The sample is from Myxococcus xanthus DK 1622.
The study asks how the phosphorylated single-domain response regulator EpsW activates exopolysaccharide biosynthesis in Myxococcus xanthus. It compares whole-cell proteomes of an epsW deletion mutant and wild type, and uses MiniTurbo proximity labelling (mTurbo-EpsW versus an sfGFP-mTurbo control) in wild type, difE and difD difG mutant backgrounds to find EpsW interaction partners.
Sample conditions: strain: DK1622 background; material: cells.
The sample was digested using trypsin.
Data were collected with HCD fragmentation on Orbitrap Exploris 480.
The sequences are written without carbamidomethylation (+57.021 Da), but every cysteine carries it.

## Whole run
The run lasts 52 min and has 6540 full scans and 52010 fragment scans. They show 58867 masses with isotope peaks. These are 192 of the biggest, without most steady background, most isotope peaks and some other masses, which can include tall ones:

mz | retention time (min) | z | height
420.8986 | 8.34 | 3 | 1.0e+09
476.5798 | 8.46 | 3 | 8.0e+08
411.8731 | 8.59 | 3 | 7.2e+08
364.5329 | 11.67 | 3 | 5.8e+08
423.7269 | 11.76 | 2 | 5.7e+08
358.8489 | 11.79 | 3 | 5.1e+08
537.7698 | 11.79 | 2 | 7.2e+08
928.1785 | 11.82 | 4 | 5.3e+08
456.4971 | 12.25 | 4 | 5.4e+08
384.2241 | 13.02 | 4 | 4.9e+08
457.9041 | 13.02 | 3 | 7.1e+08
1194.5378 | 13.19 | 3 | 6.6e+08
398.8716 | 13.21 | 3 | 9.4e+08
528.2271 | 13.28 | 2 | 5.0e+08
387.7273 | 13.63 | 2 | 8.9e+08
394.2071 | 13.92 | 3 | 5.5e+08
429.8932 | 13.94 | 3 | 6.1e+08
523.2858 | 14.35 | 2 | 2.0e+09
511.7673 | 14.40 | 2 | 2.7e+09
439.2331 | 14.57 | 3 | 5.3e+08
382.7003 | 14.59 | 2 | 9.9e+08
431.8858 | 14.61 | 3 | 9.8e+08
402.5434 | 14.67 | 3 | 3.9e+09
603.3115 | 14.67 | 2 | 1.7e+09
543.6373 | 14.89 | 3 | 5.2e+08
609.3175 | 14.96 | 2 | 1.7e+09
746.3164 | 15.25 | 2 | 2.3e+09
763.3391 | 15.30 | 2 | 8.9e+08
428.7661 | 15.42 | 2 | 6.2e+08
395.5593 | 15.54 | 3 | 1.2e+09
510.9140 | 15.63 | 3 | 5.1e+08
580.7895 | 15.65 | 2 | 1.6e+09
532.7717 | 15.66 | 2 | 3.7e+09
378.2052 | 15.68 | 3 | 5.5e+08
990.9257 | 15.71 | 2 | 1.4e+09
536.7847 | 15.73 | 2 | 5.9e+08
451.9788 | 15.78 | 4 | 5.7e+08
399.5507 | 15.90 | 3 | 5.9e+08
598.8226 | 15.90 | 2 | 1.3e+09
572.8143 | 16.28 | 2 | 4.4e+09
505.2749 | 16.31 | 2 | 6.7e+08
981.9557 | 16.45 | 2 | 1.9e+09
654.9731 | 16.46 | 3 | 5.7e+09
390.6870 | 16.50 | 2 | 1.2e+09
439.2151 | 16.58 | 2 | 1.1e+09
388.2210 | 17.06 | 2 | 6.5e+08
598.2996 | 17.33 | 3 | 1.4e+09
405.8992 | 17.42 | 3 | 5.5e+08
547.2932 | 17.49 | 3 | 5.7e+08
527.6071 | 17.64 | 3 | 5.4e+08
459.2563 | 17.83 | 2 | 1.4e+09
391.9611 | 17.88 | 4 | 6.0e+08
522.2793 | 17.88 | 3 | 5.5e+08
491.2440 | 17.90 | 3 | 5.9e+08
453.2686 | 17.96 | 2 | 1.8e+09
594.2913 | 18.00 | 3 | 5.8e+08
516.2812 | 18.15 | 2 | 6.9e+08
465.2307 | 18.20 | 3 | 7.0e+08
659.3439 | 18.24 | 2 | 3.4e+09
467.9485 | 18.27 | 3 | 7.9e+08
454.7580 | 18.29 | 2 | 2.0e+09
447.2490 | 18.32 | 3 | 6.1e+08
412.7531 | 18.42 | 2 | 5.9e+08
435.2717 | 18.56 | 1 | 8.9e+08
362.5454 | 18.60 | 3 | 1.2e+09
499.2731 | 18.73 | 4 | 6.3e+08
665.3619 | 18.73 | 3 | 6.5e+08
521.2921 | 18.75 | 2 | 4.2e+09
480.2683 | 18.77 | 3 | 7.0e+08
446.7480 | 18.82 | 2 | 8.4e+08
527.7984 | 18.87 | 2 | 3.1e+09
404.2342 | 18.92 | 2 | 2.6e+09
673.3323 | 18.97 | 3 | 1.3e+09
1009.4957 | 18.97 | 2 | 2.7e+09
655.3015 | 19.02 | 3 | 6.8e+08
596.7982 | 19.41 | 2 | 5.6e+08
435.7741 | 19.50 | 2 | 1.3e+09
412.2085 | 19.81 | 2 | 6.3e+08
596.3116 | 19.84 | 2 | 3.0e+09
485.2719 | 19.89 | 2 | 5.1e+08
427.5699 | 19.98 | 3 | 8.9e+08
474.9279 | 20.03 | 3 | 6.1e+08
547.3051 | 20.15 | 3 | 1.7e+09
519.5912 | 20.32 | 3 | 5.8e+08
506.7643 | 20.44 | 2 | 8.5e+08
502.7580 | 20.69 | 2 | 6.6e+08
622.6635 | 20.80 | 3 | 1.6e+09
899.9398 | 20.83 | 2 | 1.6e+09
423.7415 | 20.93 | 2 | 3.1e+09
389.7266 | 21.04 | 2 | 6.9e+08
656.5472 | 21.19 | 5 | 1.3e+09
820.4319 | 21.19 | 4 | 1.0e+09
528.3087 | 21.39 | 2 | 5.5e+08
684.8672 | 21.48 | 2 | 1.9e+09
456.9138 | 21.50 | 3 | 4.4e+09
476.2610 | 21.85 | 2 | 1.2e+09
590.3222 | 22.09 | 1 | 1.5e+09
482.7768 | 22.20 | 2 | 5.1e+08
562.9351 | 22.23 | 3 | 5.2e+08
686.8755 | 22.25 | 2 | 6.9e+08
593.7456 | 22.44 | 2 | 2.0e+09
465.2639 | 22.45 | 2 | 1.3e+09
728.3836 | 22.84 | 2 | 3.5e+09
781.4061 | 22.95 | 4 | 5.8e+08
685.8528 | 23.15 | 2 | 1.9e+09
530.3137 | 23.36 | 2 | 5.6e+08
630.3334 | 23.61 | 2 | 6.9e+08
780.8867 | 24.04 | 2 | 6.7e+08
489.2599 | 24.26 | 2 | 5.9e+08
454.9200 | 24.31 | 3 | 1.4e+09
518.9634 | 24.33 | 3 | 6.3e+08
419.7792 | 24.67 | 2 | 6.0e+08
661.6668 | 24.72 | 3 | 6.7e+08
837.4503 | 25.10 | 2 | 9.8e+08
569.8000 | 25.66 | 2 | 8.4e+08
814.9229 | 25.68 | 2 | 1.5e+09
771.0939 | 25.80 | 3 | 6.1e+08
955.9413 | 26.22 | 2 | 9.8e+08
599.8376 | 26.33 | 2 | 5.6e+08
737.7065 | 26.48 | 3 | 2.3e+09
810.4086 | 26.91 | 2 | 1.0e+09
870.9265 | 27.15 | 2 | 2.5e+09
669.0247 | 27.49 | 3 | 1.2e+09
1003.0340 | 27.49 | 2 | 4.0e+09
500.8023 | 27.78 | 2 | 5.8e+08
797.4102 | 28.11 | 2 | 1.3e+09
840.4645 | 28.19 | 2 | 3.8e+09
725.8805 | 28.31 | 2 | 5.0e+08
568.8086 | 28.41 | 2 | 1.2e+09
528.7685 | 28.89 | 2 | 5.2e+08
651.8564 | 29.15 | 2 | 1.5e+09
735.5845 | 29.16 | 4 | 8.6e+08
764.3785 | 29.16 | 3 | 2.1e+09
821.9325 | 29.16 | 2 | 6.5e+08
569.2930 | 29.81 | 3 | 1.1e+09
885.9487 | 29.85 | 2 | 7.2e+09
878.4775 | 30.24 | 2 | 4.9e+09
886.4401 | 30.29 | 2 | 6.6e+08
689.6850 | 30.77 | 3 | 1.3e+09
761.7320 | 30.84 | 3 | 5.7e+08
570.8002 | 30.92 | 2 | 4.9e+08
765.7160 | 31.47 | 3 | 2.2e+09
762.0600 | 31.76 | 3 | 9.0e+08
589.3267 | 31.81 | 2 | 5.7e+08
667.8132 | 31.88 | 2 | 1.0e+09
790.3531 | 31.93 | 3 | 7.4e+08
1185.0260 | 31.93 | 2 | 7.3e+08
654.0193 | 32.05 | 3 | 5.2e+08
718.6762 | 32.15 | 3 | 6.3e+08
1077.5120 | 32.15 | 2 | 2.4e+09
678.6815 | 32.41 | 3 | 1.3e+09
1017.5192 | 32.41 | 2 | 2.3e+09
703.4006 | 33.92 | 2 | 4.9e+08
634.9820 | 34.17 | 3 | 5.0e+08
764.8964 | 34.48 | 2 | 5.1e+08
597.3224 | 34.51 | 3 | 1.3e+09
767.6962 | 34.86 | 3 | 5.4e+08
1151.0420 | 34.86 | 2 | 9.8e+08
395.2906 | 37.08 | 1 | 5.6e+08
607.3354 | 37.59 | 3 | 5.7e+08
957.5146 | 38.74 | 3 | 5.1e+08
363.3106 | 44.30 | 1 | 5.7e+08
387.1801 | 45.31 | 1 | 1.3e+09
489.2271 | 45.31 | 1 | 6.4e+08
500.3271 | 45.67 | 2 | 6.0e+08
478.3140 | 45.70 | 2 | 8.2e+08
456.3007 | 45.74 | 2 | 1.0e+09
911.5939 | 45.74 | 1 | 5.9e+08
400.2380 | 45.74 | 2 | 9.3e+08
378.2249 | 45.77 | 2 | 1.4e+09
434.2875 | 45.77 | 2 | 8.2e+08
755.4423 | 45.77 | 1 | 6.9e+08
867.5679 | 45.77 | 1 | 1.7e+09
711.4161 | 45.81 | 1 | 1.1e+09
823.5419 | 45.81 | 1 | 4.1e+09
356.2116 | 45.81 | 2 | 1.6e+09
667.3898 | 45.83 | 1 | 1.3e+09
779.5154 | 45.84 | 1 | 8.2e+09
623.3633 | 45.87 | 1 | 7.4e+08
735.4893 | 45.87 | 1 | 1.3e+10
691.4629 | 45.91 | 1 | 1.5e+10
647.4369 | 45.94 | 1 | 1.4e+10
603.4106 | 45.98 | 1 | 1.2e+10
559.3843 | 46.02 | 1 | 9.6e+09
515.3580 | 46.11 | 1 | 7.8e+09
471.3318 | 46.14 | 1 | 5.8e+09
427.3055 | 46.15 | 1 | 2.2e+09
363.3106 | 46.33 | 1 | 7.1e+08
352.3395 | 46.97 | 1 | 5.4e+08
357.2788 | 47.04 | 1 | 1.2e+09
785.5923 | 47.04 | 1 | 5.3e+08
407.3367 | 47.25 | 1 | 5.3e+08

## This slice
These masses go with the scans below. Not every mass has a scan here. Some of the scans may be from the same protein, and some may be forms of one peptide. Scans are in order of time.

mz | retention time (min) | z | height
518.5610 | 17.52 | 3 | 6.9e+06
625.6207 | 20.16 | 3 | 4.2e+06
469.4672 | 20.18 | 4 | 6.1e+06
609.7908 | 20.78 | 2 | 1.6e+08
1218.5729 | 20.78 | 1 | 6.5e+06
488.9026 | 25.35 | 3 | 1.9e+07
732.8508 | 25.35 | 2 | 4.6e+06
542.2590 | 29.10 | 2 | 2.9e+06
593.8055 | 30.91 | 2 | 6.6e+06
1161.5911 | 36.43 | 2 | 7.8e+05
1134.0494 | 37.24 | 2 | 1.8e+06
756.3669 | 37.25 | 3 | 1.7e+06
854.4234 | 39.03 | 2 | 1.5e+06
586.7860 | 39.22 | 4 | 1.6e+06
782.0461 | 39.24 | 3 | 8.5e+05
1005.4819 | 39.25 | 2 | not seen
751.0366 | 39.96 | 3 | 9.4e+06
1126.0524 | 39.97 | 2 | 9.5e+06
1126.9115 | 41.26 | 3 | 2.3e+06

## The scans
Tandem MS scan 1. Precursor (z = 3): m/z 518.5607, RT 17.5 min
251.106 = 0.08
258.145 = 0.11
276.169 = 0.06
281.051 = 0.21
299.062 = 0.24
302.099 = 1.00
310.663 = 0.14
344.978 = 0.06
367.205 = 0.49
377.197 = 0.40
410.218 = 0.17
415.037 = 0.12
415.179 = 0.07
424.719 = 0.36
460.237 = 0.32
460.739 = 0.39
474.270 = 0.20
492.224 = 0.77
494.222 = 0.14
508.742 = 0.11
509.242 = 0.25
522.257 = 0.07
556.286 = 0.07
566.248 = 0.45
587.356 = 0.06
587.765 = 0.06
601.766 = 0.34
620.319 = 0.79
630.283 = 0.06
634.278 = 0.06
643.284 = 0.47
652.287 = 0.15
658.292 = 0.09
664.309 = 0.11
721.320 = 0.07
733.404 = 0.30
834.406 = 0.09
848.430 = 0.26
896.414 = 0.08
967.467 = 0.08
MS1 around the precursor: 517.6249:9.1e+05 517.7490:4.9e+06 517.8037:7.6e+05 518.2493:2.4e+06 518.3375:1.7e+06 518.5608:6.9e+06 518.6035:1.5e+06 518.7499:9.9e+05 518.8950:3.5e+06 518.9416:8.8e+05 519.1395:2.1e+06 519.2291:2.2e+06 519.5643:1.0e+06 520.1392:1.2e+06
Sequences that fit: {"GSIYHSHSFDATMT": 0.85}
From: 2-oxoisovalerate dehydrogenase complex, E1 component, beta subunit (MXAN_4565, Q1D3P0)
Fragment matches:
251.106 = 0.08 <y2+>
258.145 = 0.11 <b3+>
276.169 = 0.06 <n/a>
281.051 = 0.21 <n/a>
299.062 = 0.24 <n/a>
302.099 = 1.00 <n/a>
310.663 = 0.14 <n/a>
344.978 = 0.06 <n/a>
367.205 = 0.49 <n/a>
377.197 = 0.40 <n/a>
410.218 = 0.17 <n/a>
415.037 = 0.12 <n/a>
415.179 = 0.07 <n/a>
424.719 = 0.36 <n/a>
460.237 = 0.32 <n/a>
460.739 = 0.39 <n/a>
474.270 = 0.20 <n/a>
492.224 = 0.77 <n/a>
494.222 = 0.14 <n/a>
508.742 = 0.11 <n/a>
509.242 = 0.25 <n/a>
522.257 = 0.07 <n/a>
556.286 = 0.07 <n/a>
566.248 = 0.45 <b10++>
587.356 = 0.06 <n/a>
587.765 = 0.06 <n/a>
601.766 = 0.34 <b11++>
620.319 = 0.79 <n/a>
630.283 = 0.06 <n/a>
634.278 = 0.06 <n/a>
643.284 = 0.47 <b12-H2O++>
652.287 = 0.15 <b12++>
658.292 = 0.09 <n/a>
664.309 = 0.11 <n/a>
721.320 = 0.07 <n/a>
733.404 = 0.30 <n/a>
834.406 = 0.09 <n/a>
848.430 = 0.26 <n/a>
896.414 = 0.08 <n/a>
967.467 = 0.08 <n/a>

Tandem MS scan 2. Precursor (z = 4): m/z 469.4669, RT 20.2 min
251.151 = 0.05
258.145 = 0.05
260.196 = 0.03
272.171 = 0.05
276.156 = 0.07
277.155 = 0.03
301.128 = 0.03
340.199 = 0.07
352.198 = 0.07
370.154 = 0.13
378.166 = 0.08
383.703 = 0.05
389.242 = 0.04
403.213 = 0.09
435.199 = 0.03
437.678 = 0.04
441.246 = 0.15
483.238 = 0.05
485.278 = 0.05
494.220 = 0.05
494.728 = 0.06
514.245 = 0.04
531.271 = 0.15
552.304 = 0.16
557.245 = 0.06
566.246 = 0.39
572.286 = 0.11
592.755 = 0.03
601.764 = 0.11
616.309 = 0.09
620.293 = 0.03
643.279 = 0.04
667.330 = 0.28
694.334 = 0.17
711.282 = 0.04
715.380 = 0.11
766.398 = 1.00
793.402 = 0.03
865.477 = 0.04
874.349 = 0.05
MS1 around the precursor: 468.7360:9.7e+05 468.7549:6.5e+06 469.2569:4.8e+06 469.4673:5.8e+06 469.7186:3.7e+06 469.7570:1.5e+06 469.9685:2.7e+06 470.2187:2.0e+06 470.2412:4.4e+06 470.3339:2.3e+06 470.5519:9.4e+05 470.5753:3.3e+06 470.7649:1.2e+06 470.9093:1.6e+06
Relative to scan 1, this peptide measures about 321.18 Da heavier. Shared peaks include scan 1's b3+, b10++ and b11++. Shifted by that mass: that scan's y2+ to 572.286 (y5+ here).
Sequences that fit: {"GSIYHSHSFDATMTHIA": 0.90}
From: 2-oxoisovalerate dehydrogenase complex, E1 component, beta subunit (MXAN_4565, Q1D3P0)
Fragment matches:
251.151 = 0.05 <n/a>
258.145 = 0.05 <b3+>
260.196 = 0.03 <n/a>
272.171 = 0.05 <n/a>
276.156 = 0.07 <n/a>
277.155 = 0.03 <n/a>
301.128 = 0.03 <n/a>
340.199 = 0.07 <y3+>
352.198 = 0.07 <internal THI>
370.154 = 0.13 <internal MTH>
378.166 = 0.08 <n/a>
383.703 = 0.05 <n/a>
389.242 = 0.04 <n/a>
403.213 = 0.09 <n/a>
435.199 = 0.03 <b8++>
437.678 = 0.04 <n/a>
441.246 = 0.15 <y4+>
483.238 = 0.05 <internal MTHI>
485.278 = 0.05 <n/a>
494.220 = 0.05 <n/a>
494.728 = 0.06 <y9-H2O++>
514.245 = 0.04 <n/a>
531.271 = 0.15 <n/a>
552.304 = 0.16 <n/a>
557.245 = 0.06 <b10-H2O++>
566.246 = 0.39 <b10++>
572.286 = 0.11 <y5+>
592.755 = 0.03 <b11-H2O++>
601.764 = 0.11 <b11++>
616.309 = 0.09 <n/a>
620.293 = 0.03 <n/a>
643.279 = 0.04 <b12-H2O++>
667.330 = 0.28 <n/a>
694.334 = 0.17 <n/a>
711.282 = 0.04 <n/a>
715.380 = 0.11 <n/a>
766.398 = 1.00 <n/a>
793.402 = 0.03 <n/a>
865.477 = 0.04 <n/a>
874.349 = 0.05 <n/a>

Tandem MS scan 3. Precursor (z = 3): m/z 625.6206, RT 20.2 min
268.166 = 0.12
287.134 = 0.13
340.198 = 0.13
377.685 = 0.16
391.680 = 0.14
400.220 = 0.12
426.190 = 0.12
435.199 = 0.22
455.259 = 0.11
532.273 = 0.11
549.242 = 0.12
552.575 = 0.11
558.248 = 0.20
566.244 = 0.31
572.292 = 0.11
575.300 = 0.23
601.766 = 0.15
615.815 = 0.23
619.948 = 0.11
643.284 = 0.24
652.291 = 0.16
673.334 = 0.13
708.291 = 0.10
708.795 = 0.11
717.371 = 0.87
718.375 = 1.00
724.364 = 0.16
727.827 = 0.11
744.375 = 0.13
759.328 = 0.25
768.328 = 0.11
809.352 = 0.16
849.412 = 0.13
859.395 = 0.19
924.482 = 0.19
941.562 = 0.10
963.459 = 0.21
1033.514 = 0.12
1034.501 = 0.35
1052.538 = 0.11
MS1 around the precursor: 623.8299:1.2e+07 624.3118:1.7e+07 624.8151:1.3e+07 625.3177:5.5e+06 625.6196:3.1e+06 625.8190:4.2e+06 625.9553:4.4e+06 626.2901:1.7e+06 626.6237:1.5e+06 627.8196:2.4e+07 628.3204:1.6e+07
Same neutral mass as scan 2, in a different charge state and at about the same time. The peaks in common include scan 2's b8++, b10++, b11++, y3+ and y5+.
Sequences that fit: {"GSIYHSHSFDATMTHIA": 0.99}
From: 2-oxoisovalerate dehydrogenase complex, E1 component, beta subunit (MXAN_4565, Q1D3P0)
Fragment matches:
268.166 = 0.12 <n/a>
287.134 = 0.13 <n/a>
340.198 = 0.13 <y3+>
377.685 = 0.16 <n/a>
391.680 = 0.14 <b7++>
400.220 = 0.12 <n/a>
426.190 = 0.12 <b8-H2O++>
435.199 = 0.22 <b8++>
455.259 = 0.11 <n/a>
532.273 = 0.11 <n/a>
549.242 = 0.12 <n/a>
552.575 = 0.11 <n/a>
558.248 = 0.20 <n/a>
566.244 = 0.31 <b10++>
572.292 = 0.11 <y5+>
575.300 = 0.23 <n/a>
601.766 = 0.15 <b11++>
615.815 = 0.23 <n/a>
619.948 = 0.11 <parent-NH3+++>
643.284 = 0.24 <b12-H2O++>
652.291 = 0.16 <b12++>
673.334 = 0.13 <y6+>
708.291 = 0.10 <n/a>
708.795 = 0.11 <b13-H2O++>
717.371 = 0.87 <n/a>
718.375 = 1.00 <n/a>
724.364 = 0.16 <n/a>
727.827 = 0.11 <y13++>
744.375 = 0.13 <y7+>
759.328 = 0.25 <b14-H2O++>
768.328 = 0.11 <b14++>
809.352 = 0.16 <y14++>
849.412 = 0.13 <n/a>
859.395 = 0.19 <y8+>
924.482 = 0.19 <n/a>
941.562 = 0.10 <n/a>
963.459 = 0.21 <n/a>
1033.514 = 0.12 <n/a>
1034.501 = 0.35 <n/a>
1052.538 = 0.11 <n/a>

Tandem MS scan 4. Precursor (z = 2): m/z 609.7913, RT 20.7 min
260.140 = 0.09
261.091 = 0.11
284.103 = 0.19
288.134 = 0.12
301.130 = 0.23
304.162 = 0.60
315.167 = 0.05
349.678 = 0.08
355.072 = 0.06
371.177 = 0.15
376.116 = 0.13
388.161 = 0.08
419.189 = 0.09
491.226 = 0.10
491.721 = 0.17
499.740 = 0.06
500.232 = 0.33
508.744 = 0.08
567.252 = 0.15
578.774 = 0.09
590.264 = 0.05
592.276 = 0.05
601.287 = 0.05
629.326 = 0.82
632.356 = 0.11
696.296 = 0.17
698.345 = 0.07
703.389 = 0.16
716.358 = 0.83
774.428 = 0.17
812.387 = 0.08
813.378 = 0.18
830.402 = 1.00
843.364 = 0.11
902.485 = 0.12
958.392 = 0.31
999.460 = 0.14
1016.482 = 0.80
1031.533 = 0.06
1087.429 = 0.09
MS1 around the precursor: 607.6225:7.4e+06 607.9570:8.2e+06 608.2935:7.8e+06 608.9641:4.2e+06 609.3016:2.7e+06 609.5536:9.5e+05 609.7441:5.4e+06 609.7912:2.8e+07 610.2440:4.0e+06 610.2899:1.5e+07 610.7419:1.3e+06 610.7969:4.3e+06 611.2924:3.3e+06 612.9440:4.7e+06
Sequences that fit: {"TTWNSPLDER": 0.99}
From: 2-oxoisovalerate dehydrogenase complex, E1 component, beta subunit (MXAN_4565, Q1D3P0)
Fragment matches:
260.140 = 0.09 <internal TW-CO>
261.091 = 0.11 <n/a>
284.103 = 0.19 <n/a>
288.134 = 0.12 <internal TW>
301.130 = 0.23 <internal WN>
304.162 = 0.60 <y2+>
315.167 = 0.05 <y5++>
349.678 = 0.08 <y6-H2O++>
355.072 = 0.06 <n/a>
371.177 = 0.15 <n/a>
376.116 = 0.13 <n/a>
388.161 = 0.08 <internal WNS>
419.189 = 0.09 <y3+>
491.226 = 0.10 <n/a>
491.721 = 0.17 <n/a>
499.740 = 0.06 <y8-H2O++>
500.232 = 0.33 <y8-NH3++>
508.744 = 0.08 <y8++>
567.252 = 0.15 <n/a>
578.774 = 0.09 <n/a>
590.264 = 0.05 <b5+>
592.276 = 0.05 <n/a>
601.287 = 0.05 <n/a>
629.326 = 0.82 <y5+>
632.356 = 0.11 <n/a>
696.296 = 0.17 <n/a>
698.345 = 0.07 <y6-H2O+>
703.389 = 0.16 <n/a>
716.358 = 0.83 <y6+>
774.428 = 0.17 <n/a>
812.387 = 0.08 <y7-H2O+>
813.378 = 0.18 <y7-NH3+>
830.402 = 1.00 <y7+>
843.364 = 0.11 <n/a>
902.485 = 0.12 <n/a>
958.392 = 0.31 <n/a>
999.460 = 0.14 <y8-NH3+>
1016.482 = 0.80 <y8+>
1031.533 = 0.06 <n/a>
1087.429 = 0.09 <n/a>
Apparently also in the isolation window: TSEQAASWALR, 2+, precursor 610.31. Ions: y5+ 632.356, y6+ 703.389, y7+ 774.428, y8+ 902.485, y9+ 1031.533

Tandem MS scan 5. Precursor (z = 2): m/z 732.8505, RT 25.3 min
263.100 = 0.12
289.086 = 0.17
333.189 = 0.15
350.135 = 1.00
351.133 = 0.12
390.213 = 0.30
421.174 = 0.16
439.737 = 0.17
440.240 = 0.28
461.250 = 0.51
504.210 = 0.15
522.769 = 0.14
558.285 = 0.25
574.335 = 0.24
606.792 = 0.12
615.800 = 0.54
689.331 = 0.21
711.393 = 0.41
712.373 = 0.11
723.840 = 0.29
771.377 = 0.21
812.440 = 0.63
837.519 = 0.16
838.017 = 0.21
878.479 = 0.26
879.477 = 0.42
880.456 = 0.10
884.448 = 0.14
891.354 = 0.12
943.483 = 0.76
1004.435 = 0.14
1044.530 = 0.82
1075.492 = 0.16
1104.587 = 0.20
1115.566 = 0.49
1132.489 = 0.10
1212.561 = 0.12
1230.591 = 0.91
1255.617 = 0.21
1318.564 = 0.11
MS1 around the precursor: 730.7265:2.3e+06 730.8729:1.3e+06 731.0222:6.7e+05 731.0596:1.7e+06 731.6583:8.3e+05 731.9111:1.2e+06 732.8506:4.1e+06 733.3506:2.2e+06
Sequences that fit: {"SFDATMTHIAGWK": 0.99}
From: 2-oxoisovalerate dehydrogenase complex, E1 component, beta subunit (MXAN_4565, Q1D3P0)
Fragment matches:
263.100 = 0.12 <internal FD>
289.086 = 0.17 <n/a>
333.189 = 0.15 <y2+>
350.135 = 1.00 <b3+>
351.133 = 0.12 <n/a>
390.213 = 0.30 <y3+>
421.174 = 0.16 <b4+>
439.737 = 0.17 <n/a>
440.240 = 0.28 <n/a>
461.250 = 0.51 <y4+>
504.210 = 0.15 <b5-H2O+>
522.769 = 0.14 <y9++>
558.285 = 0.25 <y10++>
574.335 = 0.24 <y5+>
606.792 = 0.12 <y11-H2O++>
615.800 = 0.54 <y11++>
689.331 = 0.21 <y12++>
711.393 = 0.41 <y6+>
712.373 = 0.11 <n/a>
723.840 = 0.29 <parent-H2O++>
771.377 = 0.21 <n/a>
812.440 = 0.63 <y7+>
837.519 = 0.16 <n/a>
838.017 = 0.21 <n/a>
878.479 = 0.26 <n/a>
879.477 = 0.42 <n/a>
880.456 = 0.10 <n/a>
884.448 = 0.14 <n/a>
891.354 = 0.12 <n/a>
943.483 = 0.76 <y8+>
1004.435 = 0.14 <n/a>
1044.530 = 0.82 <y9+>
1075.492 = 0.16 <b10+>
1104.587 = 0.20 <n/a>
1115.566 = 0.49 <y10+>
1132.489 = 0.10 <n/a>
1212.561 = 0.12 <n/a>
1230.591 = 0.91 <y11+>
1255.617 = 0.21 <n/a>
1318.564 = 0.11 <n/a>

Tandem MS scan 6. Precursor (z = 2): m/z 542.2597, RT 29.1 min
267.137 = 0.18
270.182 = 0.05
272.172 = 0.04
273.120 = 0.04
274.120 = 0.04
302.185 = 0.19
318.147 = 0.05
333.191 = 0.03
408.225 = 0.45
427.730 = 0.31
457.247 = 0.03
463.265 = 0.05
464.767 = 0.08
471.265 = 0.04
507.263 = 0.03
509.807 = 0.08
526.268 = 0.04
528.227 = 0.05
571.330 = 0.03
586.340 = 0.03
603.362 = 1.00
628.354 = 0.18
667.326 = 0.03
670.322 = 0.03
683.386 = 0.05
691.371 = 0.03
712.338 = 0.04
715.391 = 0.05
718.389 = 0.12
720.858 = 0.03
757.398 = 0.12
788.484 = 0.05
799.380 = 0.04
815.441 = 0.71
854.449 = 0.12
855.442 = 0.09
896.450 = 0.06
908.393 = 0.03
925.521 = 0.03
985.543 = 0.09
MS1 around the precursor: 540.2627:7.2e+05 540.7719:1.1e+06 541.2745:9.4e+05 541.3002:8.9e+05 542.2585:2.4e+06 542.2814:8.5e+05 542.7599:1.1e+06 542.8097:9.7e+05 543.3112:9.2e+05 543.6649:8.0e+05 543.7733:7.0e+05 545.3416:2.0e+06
Sequences that fit: {"LAGNTSWSTF": 0.60}
From: 2-oxoisovalerate dehydrogenase complex, E1 component, beta subunit (MXAN_4565, Q1D3P0), if the peptide is right
Fragment matches:
267.137 = 0.18 <y2+>
270.182 = 0.05 <n/a>
272.172 = 0.04 <n/a>
273.120 = 0.04 <n/a>
274.120 = 0.04 <n/a>
302.185 = 0.19 <n/a>
318.147 = 0.05 <n/a>
333.191 = 0.03 <n/a>
408.225 = 0.45 <n/a>
427.730 = 0.31 <n/a>
457.247 = 0.03 <b5+>
463.265 = 0.05 <n/a>
464.767 = 0.08 <n/a>
471.265 = 0.04 <n/a>
507.263 = 0.03 <n/a>
509.807 = 0.08 <n/a>
526.268 = 0.04 <b6-H2O+>
528.227 = 0.05 <n/a>
571.330 = 0.03 <n/a>
586.340 = 0.03 <n/a>
603.362 = 1.00 <n/a>
628.354 = 0.18 <n/a>
667.326 = 0.03 <n/a>
670.322 = 0.03 <n/a>
683.386 = 0.05 <n/a>
691.371 = 0.03 <n/a>
712.338 = 0.04 <b7-H2O+>
715.391 = 0.05 <n/a>
718.389 = 0.12 <n/a>
720.858 = 0.03 <n/a>
757.398 = 0.12 <n/a>
788.484 = 0.05 <n/a>
799.380 = 0.04 <b8-H2O+>
815.441 = 0.71 <n/a>
854.449 = 0.12 <n/a>
855.442 = 0.09 <n/a>
896.450 = 0.06 <n/a>
908.393 = 0.03 <n/a>
925.521 = 0.03 <n/a>
985.543 = 0.09 <n/a>

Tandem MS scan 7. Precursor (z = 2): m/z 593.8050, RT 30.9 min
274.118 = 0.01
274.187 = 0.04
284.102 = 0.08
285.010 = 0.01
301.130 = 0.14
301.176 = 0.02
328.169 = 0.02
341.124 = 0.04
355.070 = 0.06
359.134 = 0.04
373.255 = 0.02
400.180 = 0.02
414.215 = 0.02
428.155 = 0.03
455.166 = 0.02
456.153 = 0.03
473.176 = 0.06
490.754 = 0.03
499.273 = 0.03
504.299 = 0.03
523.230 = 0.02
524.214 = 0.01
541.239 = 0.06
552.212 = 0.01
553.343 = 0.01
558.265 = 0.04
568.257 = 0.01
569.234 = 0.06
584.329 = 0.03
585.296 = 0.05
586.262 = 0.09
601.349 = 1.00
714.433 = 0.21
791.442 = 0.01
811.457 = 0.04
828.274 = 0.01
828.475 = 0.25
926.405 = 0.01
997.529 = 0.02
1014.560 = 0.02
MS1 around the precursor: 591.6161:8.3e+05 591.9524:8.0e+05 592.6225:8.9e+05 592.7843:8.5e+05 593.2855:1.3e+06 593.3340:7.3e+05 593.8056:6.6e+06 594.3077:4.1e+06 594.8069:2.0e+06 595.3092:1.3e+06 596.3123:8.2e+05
Sequences that fit: {"GDWNLPMVVR": 0.99}
From: 2-oxoisovalerate dehydrogenase complex, E1 component, beta subunit (MXAN_4565, Q1D3P0)
Fragment matches:
274.118 = 0.01 <n/a>
274.187 = 0.04 <y2+>
284.102 = 0.08 <n/a>
285.010 = 0.01 <n/a>
301.130 = 0.14 <internal WN>
301.176 = 0.02 <y5++>
328.169 = 0.02 <internal PMV>
341.124 = 0.04 <b3-H2O+>
355.070 = 0.06 <n/a>
359.134 = 0.04 <b3+>
373.255 = 0.02 <y3+>
400.180 = 0.02 <n/a>
414.215 = 0.02 <internal WNL>
428.155 = 0.03 <n/a>
455.166 = 0.02 <b4-H2O+>
456.153 = 0.03 <b4-NH3+>
473.176 = 0.06 <b4+>
490.754 = 0.03 <n/a>
499.273 = 0.03 <y8-NH3++>
504.299 = 0.03 <y4+>
523.230 = 0.02 <n/a>
524.214 = 0.01 <n/a>
541.239 = 0.06 <n/a>
552.212 = 0.01 <n/a>
553.343 = 0.01 <n/a>
558.265 = 0.04 <a5+>
568.257 = 0.01 <b5-H2O+>
569.234 = 0.06 <b5-NH3+>
584.329 = 0.03 <y5-NH3+>
585.296 = 0.05 <parent-NH3++>
586.262 = 0.09 <b5+>
601.349 = 1.00 <y5+>
714.433 = 0.21 <y6+>
791.442 = 0.01 <n/a>
811.457 = 0.04 <y7-NH3+>
828.274 = 0.01 <n/a>
828.475 = 0.25 <y7+>
926.405 = 0.01 <n/a>
997.529 = 0.02 <y8-NH3+>
1014.560 = 0.02 <y8+>

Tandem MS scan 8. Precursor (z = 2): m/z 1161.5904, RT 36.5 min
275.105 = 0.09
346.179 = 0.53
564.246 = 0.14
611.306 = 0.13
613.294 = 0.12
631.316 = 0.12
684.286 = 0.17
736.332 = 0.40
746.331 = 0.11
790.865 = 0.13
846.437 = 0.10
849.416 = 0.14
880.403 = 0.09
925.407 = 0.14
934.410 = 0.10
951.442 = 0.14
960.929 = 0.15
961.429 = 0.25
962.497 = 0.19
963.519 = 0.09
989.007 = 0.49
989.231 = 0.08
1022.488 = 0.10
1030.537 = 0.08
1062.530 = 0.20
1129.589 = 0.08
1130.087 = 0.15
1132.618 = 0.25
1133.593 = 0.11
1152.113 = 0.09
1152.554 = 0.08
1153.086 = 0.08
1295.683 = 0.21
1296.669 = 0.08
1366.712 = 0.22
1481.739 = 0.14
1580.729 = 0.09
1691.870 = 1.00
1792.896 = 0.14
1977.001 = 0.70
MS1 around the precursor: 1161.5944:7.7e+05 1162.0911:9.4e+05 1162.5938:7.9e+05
Sequences that fit: {"VVM[+15.9949]PSTPLDAYGLLITACQEK": 0.99}
From: 2-oxoisovalerate dehydrogenase complex, E1 component, beta subunit (MXAN_4565, Q1D3P0)
Fragment matches:
275.105 = 0.09 <n/a>
346.179 = 0.53 <b3+>
564.246 = 0.14 <y4+>
611.306 = 0.13 <internal PSTPLD>
613.294 = 0.12 <b6-H2O+>
631.316 = 0.12 <b6+>
684.286 = 0.17 <n/a>
736.332 = 0.40 <y6+>
746.331 = 0.11 <n/a>
790.865 = 0.13 <n/a>
846.437 = 0.10 <y15++>
849.416 = 0.14 <y7+>
880.403 = 0.09 <n/a>
925.407 = 0.14 <n/a>
934.410 = 0.10 <n/a>
951.442 = 0.14 <n/a>
960.929 = 0.15 <n/a>
961.429 = 0.25 <n/a>
962.497 = 0.19 <y8+>
963.519 = 0.09 <b10-CH4SO+>
989.007 = 0.49 <y18++>
989.231 = 0.08 <n/a>
1022.488 = 0.10 <n/a>
1030.537 = 0.08 <n/a>
1062.530 = 0.20 <y19++>
1129.589 = 0.08 <parent-CH4SO++>
1130.087 = 0.15 <parent-CH4SO++ 13C>
1132.618 = 0.25 <y10+>
1133.593 = 0.11 <n/a>
1152.113 = 0.09 <n/a>
1152.554 = 0.08 <n/a>
1153.086 = 0.08 <parent-NH3++>
1295.683 = 0.21 <y11+>
1296.669 = 0.08 <n/a>
1366.712 = 0.22 <y12+>
1481.739 = 0.14 <y13+>
1580.729 = 0.09 <n/a>
1691.870 = 1.00 <y15+>
1792.896 = 0.14 <y16+>
1977.001 = 0.70 <y18+>

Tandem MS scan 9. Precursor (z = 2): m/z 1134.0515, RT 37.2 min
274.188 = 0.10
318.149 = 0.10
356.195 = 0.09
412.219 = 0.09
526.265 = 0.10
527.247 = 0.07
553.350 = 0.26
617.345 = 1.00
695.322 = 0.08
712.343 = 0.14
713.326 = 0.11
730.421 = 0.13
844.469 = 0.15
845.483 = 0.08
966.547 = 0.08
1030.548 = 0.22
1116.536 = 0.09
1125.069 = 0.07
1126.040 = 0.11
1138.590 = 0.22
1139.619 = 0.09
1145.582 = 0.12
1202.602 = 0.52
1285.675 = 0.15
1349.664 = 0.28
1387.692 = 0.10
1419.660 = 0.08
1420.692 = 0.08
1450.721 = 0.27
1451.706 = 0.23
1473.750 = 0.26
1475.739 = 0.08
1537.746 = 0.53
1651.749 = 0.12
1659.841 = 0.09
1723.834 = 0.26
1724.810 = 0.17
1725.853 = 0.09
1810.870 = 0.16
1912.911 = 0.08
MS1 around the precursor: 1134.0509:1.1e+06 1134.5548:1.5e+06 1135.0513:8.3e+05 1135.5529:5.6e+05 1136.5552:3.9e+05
Sequences that fit: {"LAGNTSWSTFGDWNLPM[+15.9949]VVR": 0.99}
From: 2-oxoisovalerate dehydrogenase complex, E1 component, beta subunit (MXAN_4565, Q1D3P0)
Fragment matches:
274.188 = 0.10 <y2+>
318.149 = 0.10 <n/a>
356.195 = 0.09 <b4+>
412.219 = 0.09 <n/a>
526.265 = 0.10 <b6-H2O+>
527.247 = 0.07 <b6-NH3+>
553.350 = 0.26 <y5-CH4SO+>
617.345 = 1.00 <y5+>
695.322 = 0.08 <n/a>
712.343 = 0.14 <b7-H2O+>
713.326 = 0.11 <b7-NH3+>
730.421 = 0.13 <y6+>
844.469 = 0.15 <y7+>
845.483 = 0.08 <n/a>
966.547 = 0.08 <n/a>
1030.548 = 0.22 <y8+>
1116.536 = 0.09 <n/a>
1125.069 = 0.07 <n/a>
1126.040 = 0.11 <n/a>
1138.590 = 0.22 <n/a>
1139.619 = 0.09 <n/a>
1145.582 = 0.12 <y9+>
1202.602 = 0.52 <y10+>
1285.675 = 0.15 <y11-CH4SO+>
1349.664 = 0.28 <y11+>
1387.692 = 0.10 <n/a>
1419.660 = 0.08 <n/a>
1420.692 = 0.08 <n/a>
1450.721 = 0.27 <y12+>
1451.706 = 0.23 <n/a>
1473.750 = 0.26 <y13-CH4SO+>
1475.739 = 0.08 <n/a>
1537.746 = 0.53 <y13+>
1651.749 = 0.12 <n/a>
1659.841 = 0.09 <y14-CH4SO+>
1723.834 = 0.26 <y14+>
1724.810 = 0.17 <n/a>
1725.853 = 0.09 <n/a>
1810.870 = 0.16 <y15+>
1912.911 = 0.08 <n/a>

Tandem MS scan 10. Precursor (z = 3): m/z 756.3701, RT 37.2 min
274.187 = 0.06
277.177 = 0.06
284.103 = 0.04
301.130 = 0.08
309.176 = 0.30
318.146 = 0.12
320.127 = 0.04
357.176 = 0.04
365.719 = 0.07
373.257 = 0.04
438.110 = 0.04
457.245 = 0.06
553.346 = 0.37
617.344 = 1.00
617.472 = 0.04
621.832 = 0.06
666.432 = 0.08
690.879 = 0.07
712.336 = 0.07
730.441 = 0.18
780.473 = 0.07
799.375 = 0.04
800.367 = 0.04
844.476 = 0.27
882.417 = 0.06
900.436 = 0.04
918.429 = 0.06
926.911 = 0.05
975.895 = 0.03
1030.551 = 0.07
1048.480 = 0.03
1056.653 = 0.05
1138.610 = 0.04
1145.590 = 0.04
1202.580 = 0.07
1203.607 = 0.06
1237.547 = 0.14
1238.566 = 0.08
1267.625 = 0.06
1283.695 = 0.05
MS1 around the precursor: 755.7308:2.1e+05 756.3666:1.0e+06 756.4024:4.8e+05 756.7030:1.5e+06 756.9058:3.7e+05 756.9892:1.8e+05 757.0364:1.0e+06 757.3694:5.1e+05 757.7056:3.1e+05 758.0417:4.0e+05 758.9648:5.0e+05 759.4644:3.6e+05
Same neutral mass as scan 9, at another charge and at about the same time. The peaks in common include that scan's y2+, y5+, y7+, y8+ and y9+.
Sequences that fit: {"LAGNTSWSTFGDWNLPM[+15.9949]VVR": 0.99}
From: 2-oxoisovalerate dehydrogenase complex, E1 component, beta subunit (MXAN_4565, Q1D3P0)
Fragment matches:
274.187 = 0.06 <y2+>
277.177 = 0.06 <y5-CH4SO++>
284.103 = 0.04 <n/a>
301.130 = 0.08 <internal WN>
309.176 = 0.30 <y5++>
318.146 = 0.12 <n/a>
320.127 = 0.04 <internal FGD>
357.176 = 0.04 <n/a>
365.719 = 0.07 <y6++>
373.257 = 0.04 <y3+>
438.110 = 0.04 <n/a>
457.245 = 0.06 <b5+>
553.346 = 0.37 <y5-CH4SO+>
617.344 = 1.00 <y5+>
617.472 = 0.04 <n/a>
621.832 = 0.06 <n/a>
666.432 = 0.08 <y6-CH4SO+>
690.879 = 0.07 <n/a>
712.336 = 0.07 <b7-H2O+>
730.441 = 0.18 <n/a>
780.473 = 0.07 <y7-CH4SO+>
799.375 = 0.04 <b8-H2O+>
800.367 = 0.04 <b8-NH3+>
844.476 = 0.27 <y7+>
882.417 = 0.06 <n/a>
900.436 = 0.04 <b9-H2O+>
918.429 = 0.06 <b9+>
926.911 = 0.05 <n/a>
975.895 = 0.03 <n/a>
1030.551 = 0.07 <y8+>
1048.480 = 0.03 <b10-NH3+>
1056.653 = 0.05 <n/a>
1138.610 = 0.04 <n/a>
1145.590 = 0.04 <y9+>
1202.580 = 0.07 <n/a>
1203.607 = 0.06 <n/a>
1237.547 = 0.14 <b12+>
1238.566 = 0.08 <n/a>
1267.625 = 0.06 <n/a>
1283.695 = 0.05 <n/a>

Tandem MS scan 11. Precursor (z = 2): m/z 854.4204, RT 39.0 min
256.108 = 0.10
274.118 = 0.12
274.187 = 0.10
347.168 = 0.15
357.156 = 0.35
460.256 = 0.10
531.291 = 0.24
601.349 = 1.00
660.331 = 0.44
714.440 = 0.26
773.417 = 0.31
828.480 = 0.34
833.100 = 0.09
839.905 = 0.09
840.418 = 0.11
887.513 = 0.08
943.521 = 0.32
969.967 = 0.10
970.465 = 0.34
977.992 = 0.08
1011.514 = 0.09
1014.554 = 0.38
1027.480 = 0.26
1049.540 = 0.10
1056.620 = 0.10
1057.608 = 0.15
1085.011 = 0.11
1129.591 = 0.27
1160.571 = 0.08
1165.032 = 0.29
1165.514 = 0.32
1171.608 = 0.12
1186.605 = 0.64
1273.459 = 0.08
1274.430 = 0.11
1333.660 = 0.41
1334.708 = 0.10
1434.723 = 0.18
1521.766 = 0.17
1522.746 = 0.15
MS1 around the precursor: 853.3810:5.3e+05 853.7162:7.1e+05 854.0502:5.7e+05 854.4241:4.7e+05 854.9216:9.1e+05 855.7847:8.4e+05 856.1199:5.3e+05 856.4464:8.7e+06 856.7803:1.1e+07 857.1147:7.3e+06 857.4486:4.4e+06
Compared with scan 7, this peptide measures about 521.23 Da heavier. Shared peaks include scan 7's y2+, y5+, y6+, y7+ and y8+.
Sequences that fit: {"WSTFGDWNLPMVVR": 0.99}
From: 2-oxoisovalerate dehydrogenase complex, E1 component, beta subunit (MXAN_4565, Q1D3P0)
Fragment matches:
256.108 = 0.10 <b2-H2O+>
274.118 = 0.12 <b2+>
274.187 = 0.10 <y2+>
347.168 = 0.15 <a3+>
357.156 = 0.35 <b3-H2O+>
460.256 = 0.10 <n/a>
531.291 = 0.24 <n/a>
601.349 = 1.00 <y5+>
660.331 = 0.44 <n/a>
714.440 = 0.26 <y6+>
773.417 = 0.31 <n/a>
828.480 = 0.34 <y7+>
833.100 = 0.09 <n/a>
839.905 = 0.09 <n/a>
840.418 = 0.11 <n/a>
887.513 = 0.08 <n/a>
943.521 = 0.32 <n/a>
969.967 = 0.10 <n/a>
970.465 = 0.34 <n/a>
977.992 = 0.08 <n/a>
1011.514 = 0.09 <n/a>
1014.554 = 0.38 <y8+>
1027.480 = 0.26 <n/a>
1049.540 = 0.10 <n/a>
1056.620 = 0.10 <n/a>
1057.608 = 0.15 <n/a>
1085.011 = 0.11 <n/a>
1129.591 = 0.27 <y9+>
1160.571 = 0.08 <n/a>
1165.032 = 0.29 <n/a>
1165.514 = 0.32 <n/a>
1171.608 = 0.12 <n/a>
1186.605 = 0.64 <y10+>
1273.459 = 0.08 <n/a>
1274.430 = 0.11 <n/a>
1333.660 = 0.41 <y11+>
1334.708 = 0.10 <n/a>
1434.723 = 0.18 <y12+>
1521.766 = 0.17 <y13+>
1522.746 = 0.15 <n/a>

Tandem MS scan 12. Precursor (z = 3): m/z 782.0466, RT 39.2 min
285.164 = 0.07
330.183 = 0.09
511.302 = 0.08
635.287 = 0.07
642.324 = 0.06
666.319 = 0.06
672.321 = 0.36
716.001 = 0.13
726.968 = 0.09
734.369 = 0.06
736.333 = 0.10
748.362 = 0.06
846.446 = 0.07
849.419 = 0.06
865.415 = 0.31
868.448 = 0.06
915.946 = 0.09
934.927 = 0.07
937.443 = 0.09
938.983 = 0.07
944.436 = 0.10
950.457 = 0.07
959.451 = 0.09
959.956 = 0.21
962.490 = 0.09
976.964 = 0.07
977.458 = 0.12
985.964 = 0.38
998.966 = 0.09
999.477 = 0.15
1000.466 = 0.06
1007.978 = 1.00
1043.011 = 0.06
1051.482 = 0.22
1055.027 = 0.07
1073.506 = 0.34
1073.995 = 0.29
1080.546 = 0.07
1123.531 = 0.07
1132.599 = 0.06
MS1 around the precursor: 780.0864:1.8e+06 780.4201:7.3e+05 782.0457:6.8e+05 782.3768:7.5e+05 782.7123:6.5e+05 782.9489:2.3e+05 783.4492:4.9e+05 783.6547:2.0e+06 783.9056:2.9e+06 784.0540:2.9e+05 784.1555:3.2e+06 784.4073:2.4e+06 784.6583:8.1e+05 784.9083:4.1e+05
Compared with scan 8, the neutral mass is about 21.95 Da heavier. The peaks in common include scan 8's y6+, y7+, y8+ and y10+. Moved by the same mass, divided by the ion's charge: that scan's y19++ to 1073.506.
Sequences that fit: {"VVMPSTPLDAYGLLITACQEK with a calcium ion in place of two protons (+37.947 Da) (unlocalised)": 0.90}
From: 2-oxoisovalerate dehydrogenase complex, E1 component, beta subunit (MXAN_4565, Q1D3P0)
Fragment matches:
285.164 = 0.07 <n/a>
330.183 = 0.09 <b3+>
511.302 = 0.08 <n/a>
635.287 = 0.07 <y5+>
642.324 = 0.06 <n/a>
666.319 = 0.06 <n/a>
672.321 = 0.36 <y18+++>
716.001 = 0.13 <y19+++>
726.968 = 0.09 <n/a>
734.369 = 0.06 <n/a>
736.333 = 0.10 <y6+>
748.362 = 0.06 <n/a>
846.446 = 0.07 <n/a>
849.419 = 0.06 <y7+>
865.415 = 0.31 <y15++>
868.448 = 0.06 <n/a>
915.946 = 0.09 <y16++>
934.927 = 0.07 <n/a>
937.443 = 0.09 <n/a>
938.983 = 0.07 <n/a>
944.436 = 0.10 <n/a>
950.457 = 0.07 <y17-H2O++>
959.451 = 0.09 <y17++>
959.956 = 0.21 <y17++ 13C>
962.490 = 0.09 <y8+>
976.964 = 0.07 <n/a>
977.458 = 0.12 <n/a>
985.964 = 0.38 <n/a>
998.966 = 0.09 <y18-H2O++>
999.477 = 0.15 <y18-NH3++>
1000.466 = 0.06 <n/a>
1007.978 = 1.00 <y18++>
1043.011 = 0.06 <n/a>
1051.482 = 0.22 <n/a>
1055.027 = 0.07 <n/a>
1073.506 = 0.34 <y19++>
1073.995 = 0.29 <n/a>
1080.546 = 0.07 <n/a>
1123.531 = 0.07 <n/a>
1132.599 = 0.06 <y10+>

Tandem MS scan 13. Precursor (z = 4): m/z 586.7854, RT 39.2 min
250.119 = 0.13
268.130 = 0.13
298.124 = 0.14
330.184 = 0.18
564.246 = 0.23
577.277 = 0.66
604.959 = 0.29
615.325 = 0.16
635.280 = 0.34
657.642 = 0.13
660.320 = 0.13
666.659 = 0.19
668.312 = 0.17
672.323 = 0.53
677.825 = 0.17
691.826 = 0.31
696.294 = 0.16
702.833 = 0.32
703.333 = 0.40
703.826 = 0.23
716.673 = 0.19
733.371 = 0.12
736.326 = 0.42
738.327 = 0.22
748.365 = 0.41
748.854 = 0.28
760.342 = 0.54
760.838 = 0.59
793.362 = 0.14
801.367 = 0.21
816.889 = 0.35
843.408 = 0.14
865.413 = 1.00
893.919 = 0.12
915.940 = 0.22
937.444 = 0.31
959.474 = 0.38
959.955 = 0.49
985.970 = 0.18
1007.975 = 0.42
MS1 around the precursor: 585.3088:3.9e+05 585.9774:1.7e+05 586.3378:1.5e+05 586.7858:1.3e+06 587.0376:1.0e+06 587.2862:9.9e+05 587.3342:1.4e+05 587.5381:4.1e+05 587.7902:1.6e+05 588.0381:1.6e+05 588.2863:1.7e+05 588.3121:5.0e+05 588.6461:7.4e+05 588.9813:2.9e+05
Sequences that fit: {"VVMPSTPLDAYGLLITACQEK plus a calcium ion in place of two protons (+37.947 Da), site not determined": 0.40}
From: 2-oxoisovalerate dehydrogenase complex, E1 component, beta subunit (MXAN_4565, Q1D3P0), if the peptide is right
Fragment matches:
250.119 = 0.13 <n/a>
268.130 = 0.13 <n/a>
298.124 = 0.14 <n/a>
330.184 = 0.18 <b3+>
564.246 = 0.23 <y4+>
577.277 = 0.66 <n/a>
604.959 = 0.29 <n/a>
615.325 = 0.16 <b6+>
635.280 = 0.34 <y5+>
657.642 = 0.13 <n/a>
660.320 = 0.13 <n/a>
666.659 = 0.19 <n/a>
668.312 = 0.17 <n/a>
672.323 = 0.53 <n/a>
677.825 = 0.17 <n/a>
691.826 = 0.31 <n/a>
696.294 = 0.16 <n/a>
702.833 = 0.32 <n/a>
703.333 = 0.40 <n/a>
703.826 = 0.23 <n/a>
716.673 = 0.19 <n/a>
733.371 = 0.12 <n/a>
736.326 = 0.42 <y6+>
738.327 = 0.22 <n/a>
748.365 = 0.41 <n/a>
748.854 = 0.28 <n/a>
760.342 = 0.54 <y13++>
760.838 = 0.59 <y13++ 13C>
793.362 = 0.14 <n/a>
801.367 = 0.21 <n/a>
816.889 = 0.35 <y14++>
843.408 = 0.14 <n/a>
865.413 = 1.00 <y15++>
893.919 = 0.12 <n/a>
915.940 = 0.22 <y16++>
937.444 = 0.31 <n/a>
959.474 = 0.38 <n/a>
959.955 = 0.49 <n/a>
985.970 = 0.18 <n/a>
1007.975 = 0.42 <y18++>

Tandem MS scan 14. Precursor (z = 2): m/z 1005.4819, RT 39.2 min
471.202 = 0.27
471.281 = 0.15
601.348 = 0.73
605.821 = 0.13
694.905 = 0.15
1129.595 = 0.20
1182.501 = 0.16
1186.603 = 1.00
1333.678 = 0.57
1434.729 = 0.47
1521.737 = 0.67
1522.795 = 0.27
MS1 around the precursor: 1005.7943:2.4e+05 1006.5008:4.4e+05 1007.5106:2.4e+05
Against scan 11, this peptide measures about 302.12 Da heavier. Shared peaks include scan 11's y5+, y9+, y10+, y11+, y12+ and y13+.
Sequences that fit: {"NTSWSTFGDWNLPMVVR": 0.90}
From: 2-oxoisovalerate dehydrogenase complex, E1 component, beta subunit (MXAN_4565, Q1D3P0)
Fragment matches:
471.202 = 0.27 <b4-H2O+>
471.281 = 0.15 <n/a>
601.348 = 0.73 <y5+>
605.821 = 0.13 <n/a>
694.905 = 0.15 <n/a>
1129.595 = 0.20 <y9+>
1182.501 = 0.16 <b10+>
1186.603 = 1.00 <y10+>
1333.678 = 0.57 <y11+>
1434.729 = 0.47 <y12+>
1521.737 = 0.67 <y13+>
1522.795 = 0.27 <n/a>

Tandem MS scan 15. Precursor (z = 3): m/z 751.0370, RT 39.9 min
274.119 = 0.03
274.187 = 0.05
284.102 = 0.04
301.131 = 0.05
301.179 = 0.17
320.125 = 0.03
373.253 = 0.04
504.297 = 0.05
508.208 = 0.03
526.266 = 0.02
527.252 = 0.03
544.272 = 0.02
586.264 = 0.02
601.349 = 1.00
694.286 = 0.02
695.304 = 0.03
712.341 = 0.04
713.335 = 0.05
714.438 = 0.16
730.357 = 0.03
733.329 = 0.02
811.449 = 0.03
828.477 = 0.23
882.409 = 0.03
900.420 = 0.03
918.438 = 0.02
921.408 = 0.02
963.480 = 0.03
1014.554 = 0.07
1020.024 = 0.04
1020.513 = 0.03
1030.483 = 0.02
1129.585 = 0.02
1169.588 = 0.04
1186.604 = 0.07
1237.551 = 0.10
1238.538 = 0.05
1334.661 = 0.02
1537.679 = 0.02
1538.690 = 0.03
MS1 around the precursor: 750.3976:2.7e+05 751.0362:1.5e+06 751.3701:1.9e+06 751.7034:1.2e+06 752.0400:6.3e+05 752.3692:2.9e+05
Relative to scan 9, this peptide measures about 16.00 Da lighter. Recurring here: scan 9's y2+. Shifted by that mass: scan 9's y5+ to 601.349, y6+ to 714.438, y7+ to 828.477, y8+ to 1014.554, y9+ to 1129.585.
Sequences that fit: {"LAGNTSWSTFGDWNLPMVVR": 0.99}
From: 2-oxoisovalerate dehydrogenase complex, E1 component, beta subunit (MXAN_4565, Q1D3P0)
Fragment matches:
274.119 = 0.03 <internal SW>
274.187 = 0.05 <y2+>
284.102 = 0.04 <n/a>
301.131 = 0.05 <internal WN>
301.179 = 0.17 <y5++>
320.125 = 0.03 <internal FGD>
373.253 = 0.04 <y3+>
504.297 = 0.05 <y4+>
508.208 = 0.03 <n/a>
526.266 = 0.02 <b6-H2O+>
527.252 = 0.03 <b6-NH3+>
544.272 = 0.02 <b6+>
586.264 = 0.02 <n/a>
601.349 = 1.00 <y5+>
694.286 = 0.02 <n/a>
695.304 = 0.03 <n/a>
712.341 = 0.04 <b7-H2O+>
713.335 = 0.05 <b7-NH3+>
714.438 = 0.16 <y6+>
730.357 = 0.03 <b7+>
733.329 = 0.02 <n/a>
811.449 = 0.03 <y7-NH3+>
828.477 = 0.23 <y7+>
882.409 = 0.03 <n/a>
900.420 = 0.03 <b9-H2O+>
918.438 = 0.02 <b9+>
921.408 = 0.02 <n/a>
963.480 = 0.03 <n/a>
1014.554 = 0.07 <y8+>
1020.024 = 0.04 <n/a>
1020.513 = 0.03 <n/a>
1030.483 = 0.02 <n/a>
1129.585 = 0.02 <y9+>
1169.588 = 0.04 <y10-NH3+>
1186.604 = 0.07 <y10+>
1237.551 = 0.10 <b12+>
1238.538 = 0.05 <n/a>
1334.661 = 0.02 <n/a>
1537.679 = 0.02 <b14+>
1538.690 = 0.03 <b14+ 13C>

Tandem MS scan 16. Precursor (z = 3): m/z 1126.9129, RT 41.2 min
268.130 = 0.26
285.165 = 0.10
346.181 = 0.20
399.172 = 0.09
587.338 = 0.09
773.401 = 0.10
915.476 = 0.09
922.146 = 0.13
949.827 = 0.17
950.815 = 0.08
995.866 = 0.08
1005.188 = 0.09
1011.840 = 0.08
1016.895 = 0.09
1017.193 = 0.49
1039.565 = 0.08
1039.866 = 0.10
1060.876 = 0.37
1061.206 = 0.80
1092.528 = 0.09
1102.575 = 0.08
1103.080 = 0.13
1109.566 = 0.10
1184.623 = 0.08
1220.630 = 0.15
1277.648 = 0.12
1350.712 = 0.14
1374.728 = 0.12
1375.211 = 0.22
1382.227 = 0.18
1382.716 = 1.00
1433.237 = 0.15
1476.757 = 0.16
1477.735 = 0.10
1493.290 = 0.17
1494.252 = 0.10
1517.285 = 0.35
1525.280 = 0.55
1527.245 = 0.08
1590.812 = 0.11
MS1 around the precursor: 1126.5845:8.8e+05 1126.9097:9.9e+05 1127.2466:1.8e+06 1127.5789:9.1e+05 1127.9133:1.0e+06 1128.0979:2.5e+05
Compared with scan 12, the neutral mass is about 1034.60 Da heavier. Moved by the same mass, divided by the ion's charge: scan 12's y15++ to 1382.716 (y24++ here), y16++ to 1433.237 (y25++ here), y18++ to 1525.280 (y27++ here), y18+++ to 1017.193 (y27+++ here), y19++ to 1590.812 (y28++ here).
Sequences that fit: {"VVMPSTPLDAYGLLITACQEKN[+0.9840]PVM[+15.9949]FLEPK": 0.55, "VVMPSTPLDAYGLLITACQ[+0.9840]EKNPVM[+15.9949]FLEPK": 0.10}
Same sequence; the site is what is uncertain.
From: 2-oxoisovalerate dehydrogenase complex, E1 component, beta subunit (MXAN_4565, Q1D3P0), if the peptide is right
Fragment matches for the first candidate:
268.130 = 0.26 <n/a>
285.165 = 0.10 <n/a>
346.181 = 0.20 <n/a>
399.172 = 0.09 <n/a>
587.338 = 0.09 <n/a>
773.401 = 0.10 <n/a>
915.476 = 0.09 <n/a>
922.146 = 0.13 <n/a>
949.827 = 0.17 <n/a>
950.815 = 0.08 <n/a>
995.866 = 0.08 <n/a>
1005.188 = 0.09 <n/a>
1011.840 = 0.08 <n/a>
1016.895 = 0.09 <n/a>
1017.193 = 0.49 <y27+++>
1039.565 = 0.08 <n/a>
1039.866 = 0.10 <n/a>
1060.876 = 0.37 <y28+++>
1061.206 = 0.80 <y28+++ 13C>
1092.528 = 0.09 <n/a>
1102.575 = 0.08 <n/a>
1103.080 = 0.13 <y19++>
1109.566 = 0.10 <n/a>
1184.623 = 0.08 <y20++>
1220.630 = 0.15 <n/a>
1277.648 = 0.12 <y22++>
1350.712 = 0.14 <y24-CH4SO++>
1374.728 = 0.12 <n/a>
1375.211 = 0.22 <n/a>
1382.227 = 0.18 <n/a>
1382.716 = 1.00 <y24++>
1433.237 = 0.15 <y25++>
1476.757 = 0.16 <y12+>
1477.735 = 0.10 <n/a>
1493.290 = 0.17 <y27-CH4SO++>
1494.252 = 0.10 <n/a>
1517.285 = 0.35 <n/a>
1525.280 = 0.55 <y27++>
1527.245 = 0.08 <n/a>
1590.812 = 0.11 <y28++>

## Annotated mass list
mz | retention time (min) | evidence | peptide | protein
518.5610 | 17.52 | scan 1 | GSIYHSHSFDATMT | 2-oxoisovalerate dehydrogenase complex, E1 component, beta subunit (Q1D3P0)
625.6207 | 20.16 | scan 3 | GSIYHSHSFDATMTHIA | 2-oxoisovalerate dehydrogenase complex, E1 component, beta subunit (Q1D3P0)
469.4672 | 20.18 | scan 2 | GSIYHSHSFDATMTHIA | 2-oxoisovalerate dehydrogenase complex, E1 component, beta subunit (Q1D3P0)
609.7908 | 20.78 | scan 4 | TTWNSPLDER | 2-oxoisovalerate dehydrogenase complex, E1 component, beta subunit (Q1D3P0)
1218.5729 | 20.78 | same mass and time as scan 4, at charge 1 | TTWNSPLDER | 2-oxoisovalerate dehydrogenase complex, E1 component, beta subunit (Q1D3P0)
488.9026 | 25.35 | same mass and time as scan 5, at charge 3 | SFDATMTHIAGWK | 2-oxoisovalerate dehydrogenase complex, E1 component, beta subunit (Q1D3P0)
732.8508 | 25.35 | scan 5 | SFDATMTHIAGWK | 2-oxoisovalerate dehydrogenase complex, E1 component, beta subunit (Q1D3P0)
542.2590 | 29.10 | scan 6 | LAGNTSWSTF (uncertain) | 2-oxoisovalerate dehydrogenase complex, E1 component, beta subunit (Q1D3P0), if the peptide is right
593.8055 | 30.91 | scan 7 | GDWNLPMVVR | 2-oxoisovalerate dehydrogenase complex, E1 component, beta subunit (Q1D3P0)
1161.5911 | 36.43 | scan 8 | VVM[+15.9949]PSTPLDAYGLLITACQEK | 2-oxoisovalerate dehydrogenase complex, E1 component, beta subunit (Q1D3P0)
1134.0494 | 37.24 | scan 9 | LAGNTSWSTFGDWNLPM[+15.9949]VVR | 2-oxoisovalerate dehydrogenase complex, E1 component, beta subunit (Q1D3P0)
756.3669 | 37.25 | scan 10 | LAGNTSWSTFGDWNLPM[+15.9949]VVR | 2-oxoisovalerate dehydrogenase complex, E1 component, beta subunit (Q1D3P0)
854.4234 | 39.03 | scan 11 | WSTFGDWNLPMVVR | 2-oxoisovalerate dehydrogenase complex, E1 component, beta subunit (Q1D3P0)
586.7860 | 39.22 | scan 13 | VVMPSTPLDAYGLLITACQEK with a calcium ion in place of two protons (+37.947 Da) (unlocalised) (only a guess) | 2-oxoisovalerate dehydrogenase complex, E1 component, beta subunit (Q1D3P0), if the peptide is right
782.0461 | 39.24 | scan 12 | VVMPSTPLDAYGLLITACQEK and a calcium ion in place of two protons (+37.947 Da), position not fixed by the fragments | 2-oxoisovalerate dehydrogenase complex, E1 component, beta subunit (Q1D3P0)
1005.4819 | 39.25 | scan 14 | NTSWSTFGDWNLPMVVR | 2-oxoisovalerate dehydrogenase complex, E1 component, beta subunit (Q1D3P0)
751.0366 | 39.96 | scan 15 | LAGNTSWSTFGDWNLPMVVR | 2-oxoisovalerate dehydrogenase complex, E1 component, beta subunit (Q1D3P0)
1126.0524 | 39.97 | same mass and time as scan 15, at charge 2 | LAGNTSWSTFGDWNLPMVVR | 2-oxoisovalerate dehydrogenase complex, E1 component, beta subunit (Q1D3P0)
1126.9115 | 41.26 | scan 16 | VVMPSTPLDAYGLLITACQEKN[+0.9840]PVM[+15.9949]FLEPK (uncertain) | 2-oxoisovalerate dehydrogenase complex, E1 component, beta subunit (Q1D3P0), if the peptide is right

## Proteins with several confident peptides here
- Scans 1, 2, 3, 4, 5, 7, 8, 9, 10, 11, 12, 14 and 15: 9 peptides of 2-oxoisovalerate dehydrogenase complex, E1 component, beta subunit (MXAN_4565, Q1D3P0). These scans cover residues 45-54, 89-108 and 117-157 of its 352 residues. Scans 6, 13 and 16 may belong here too.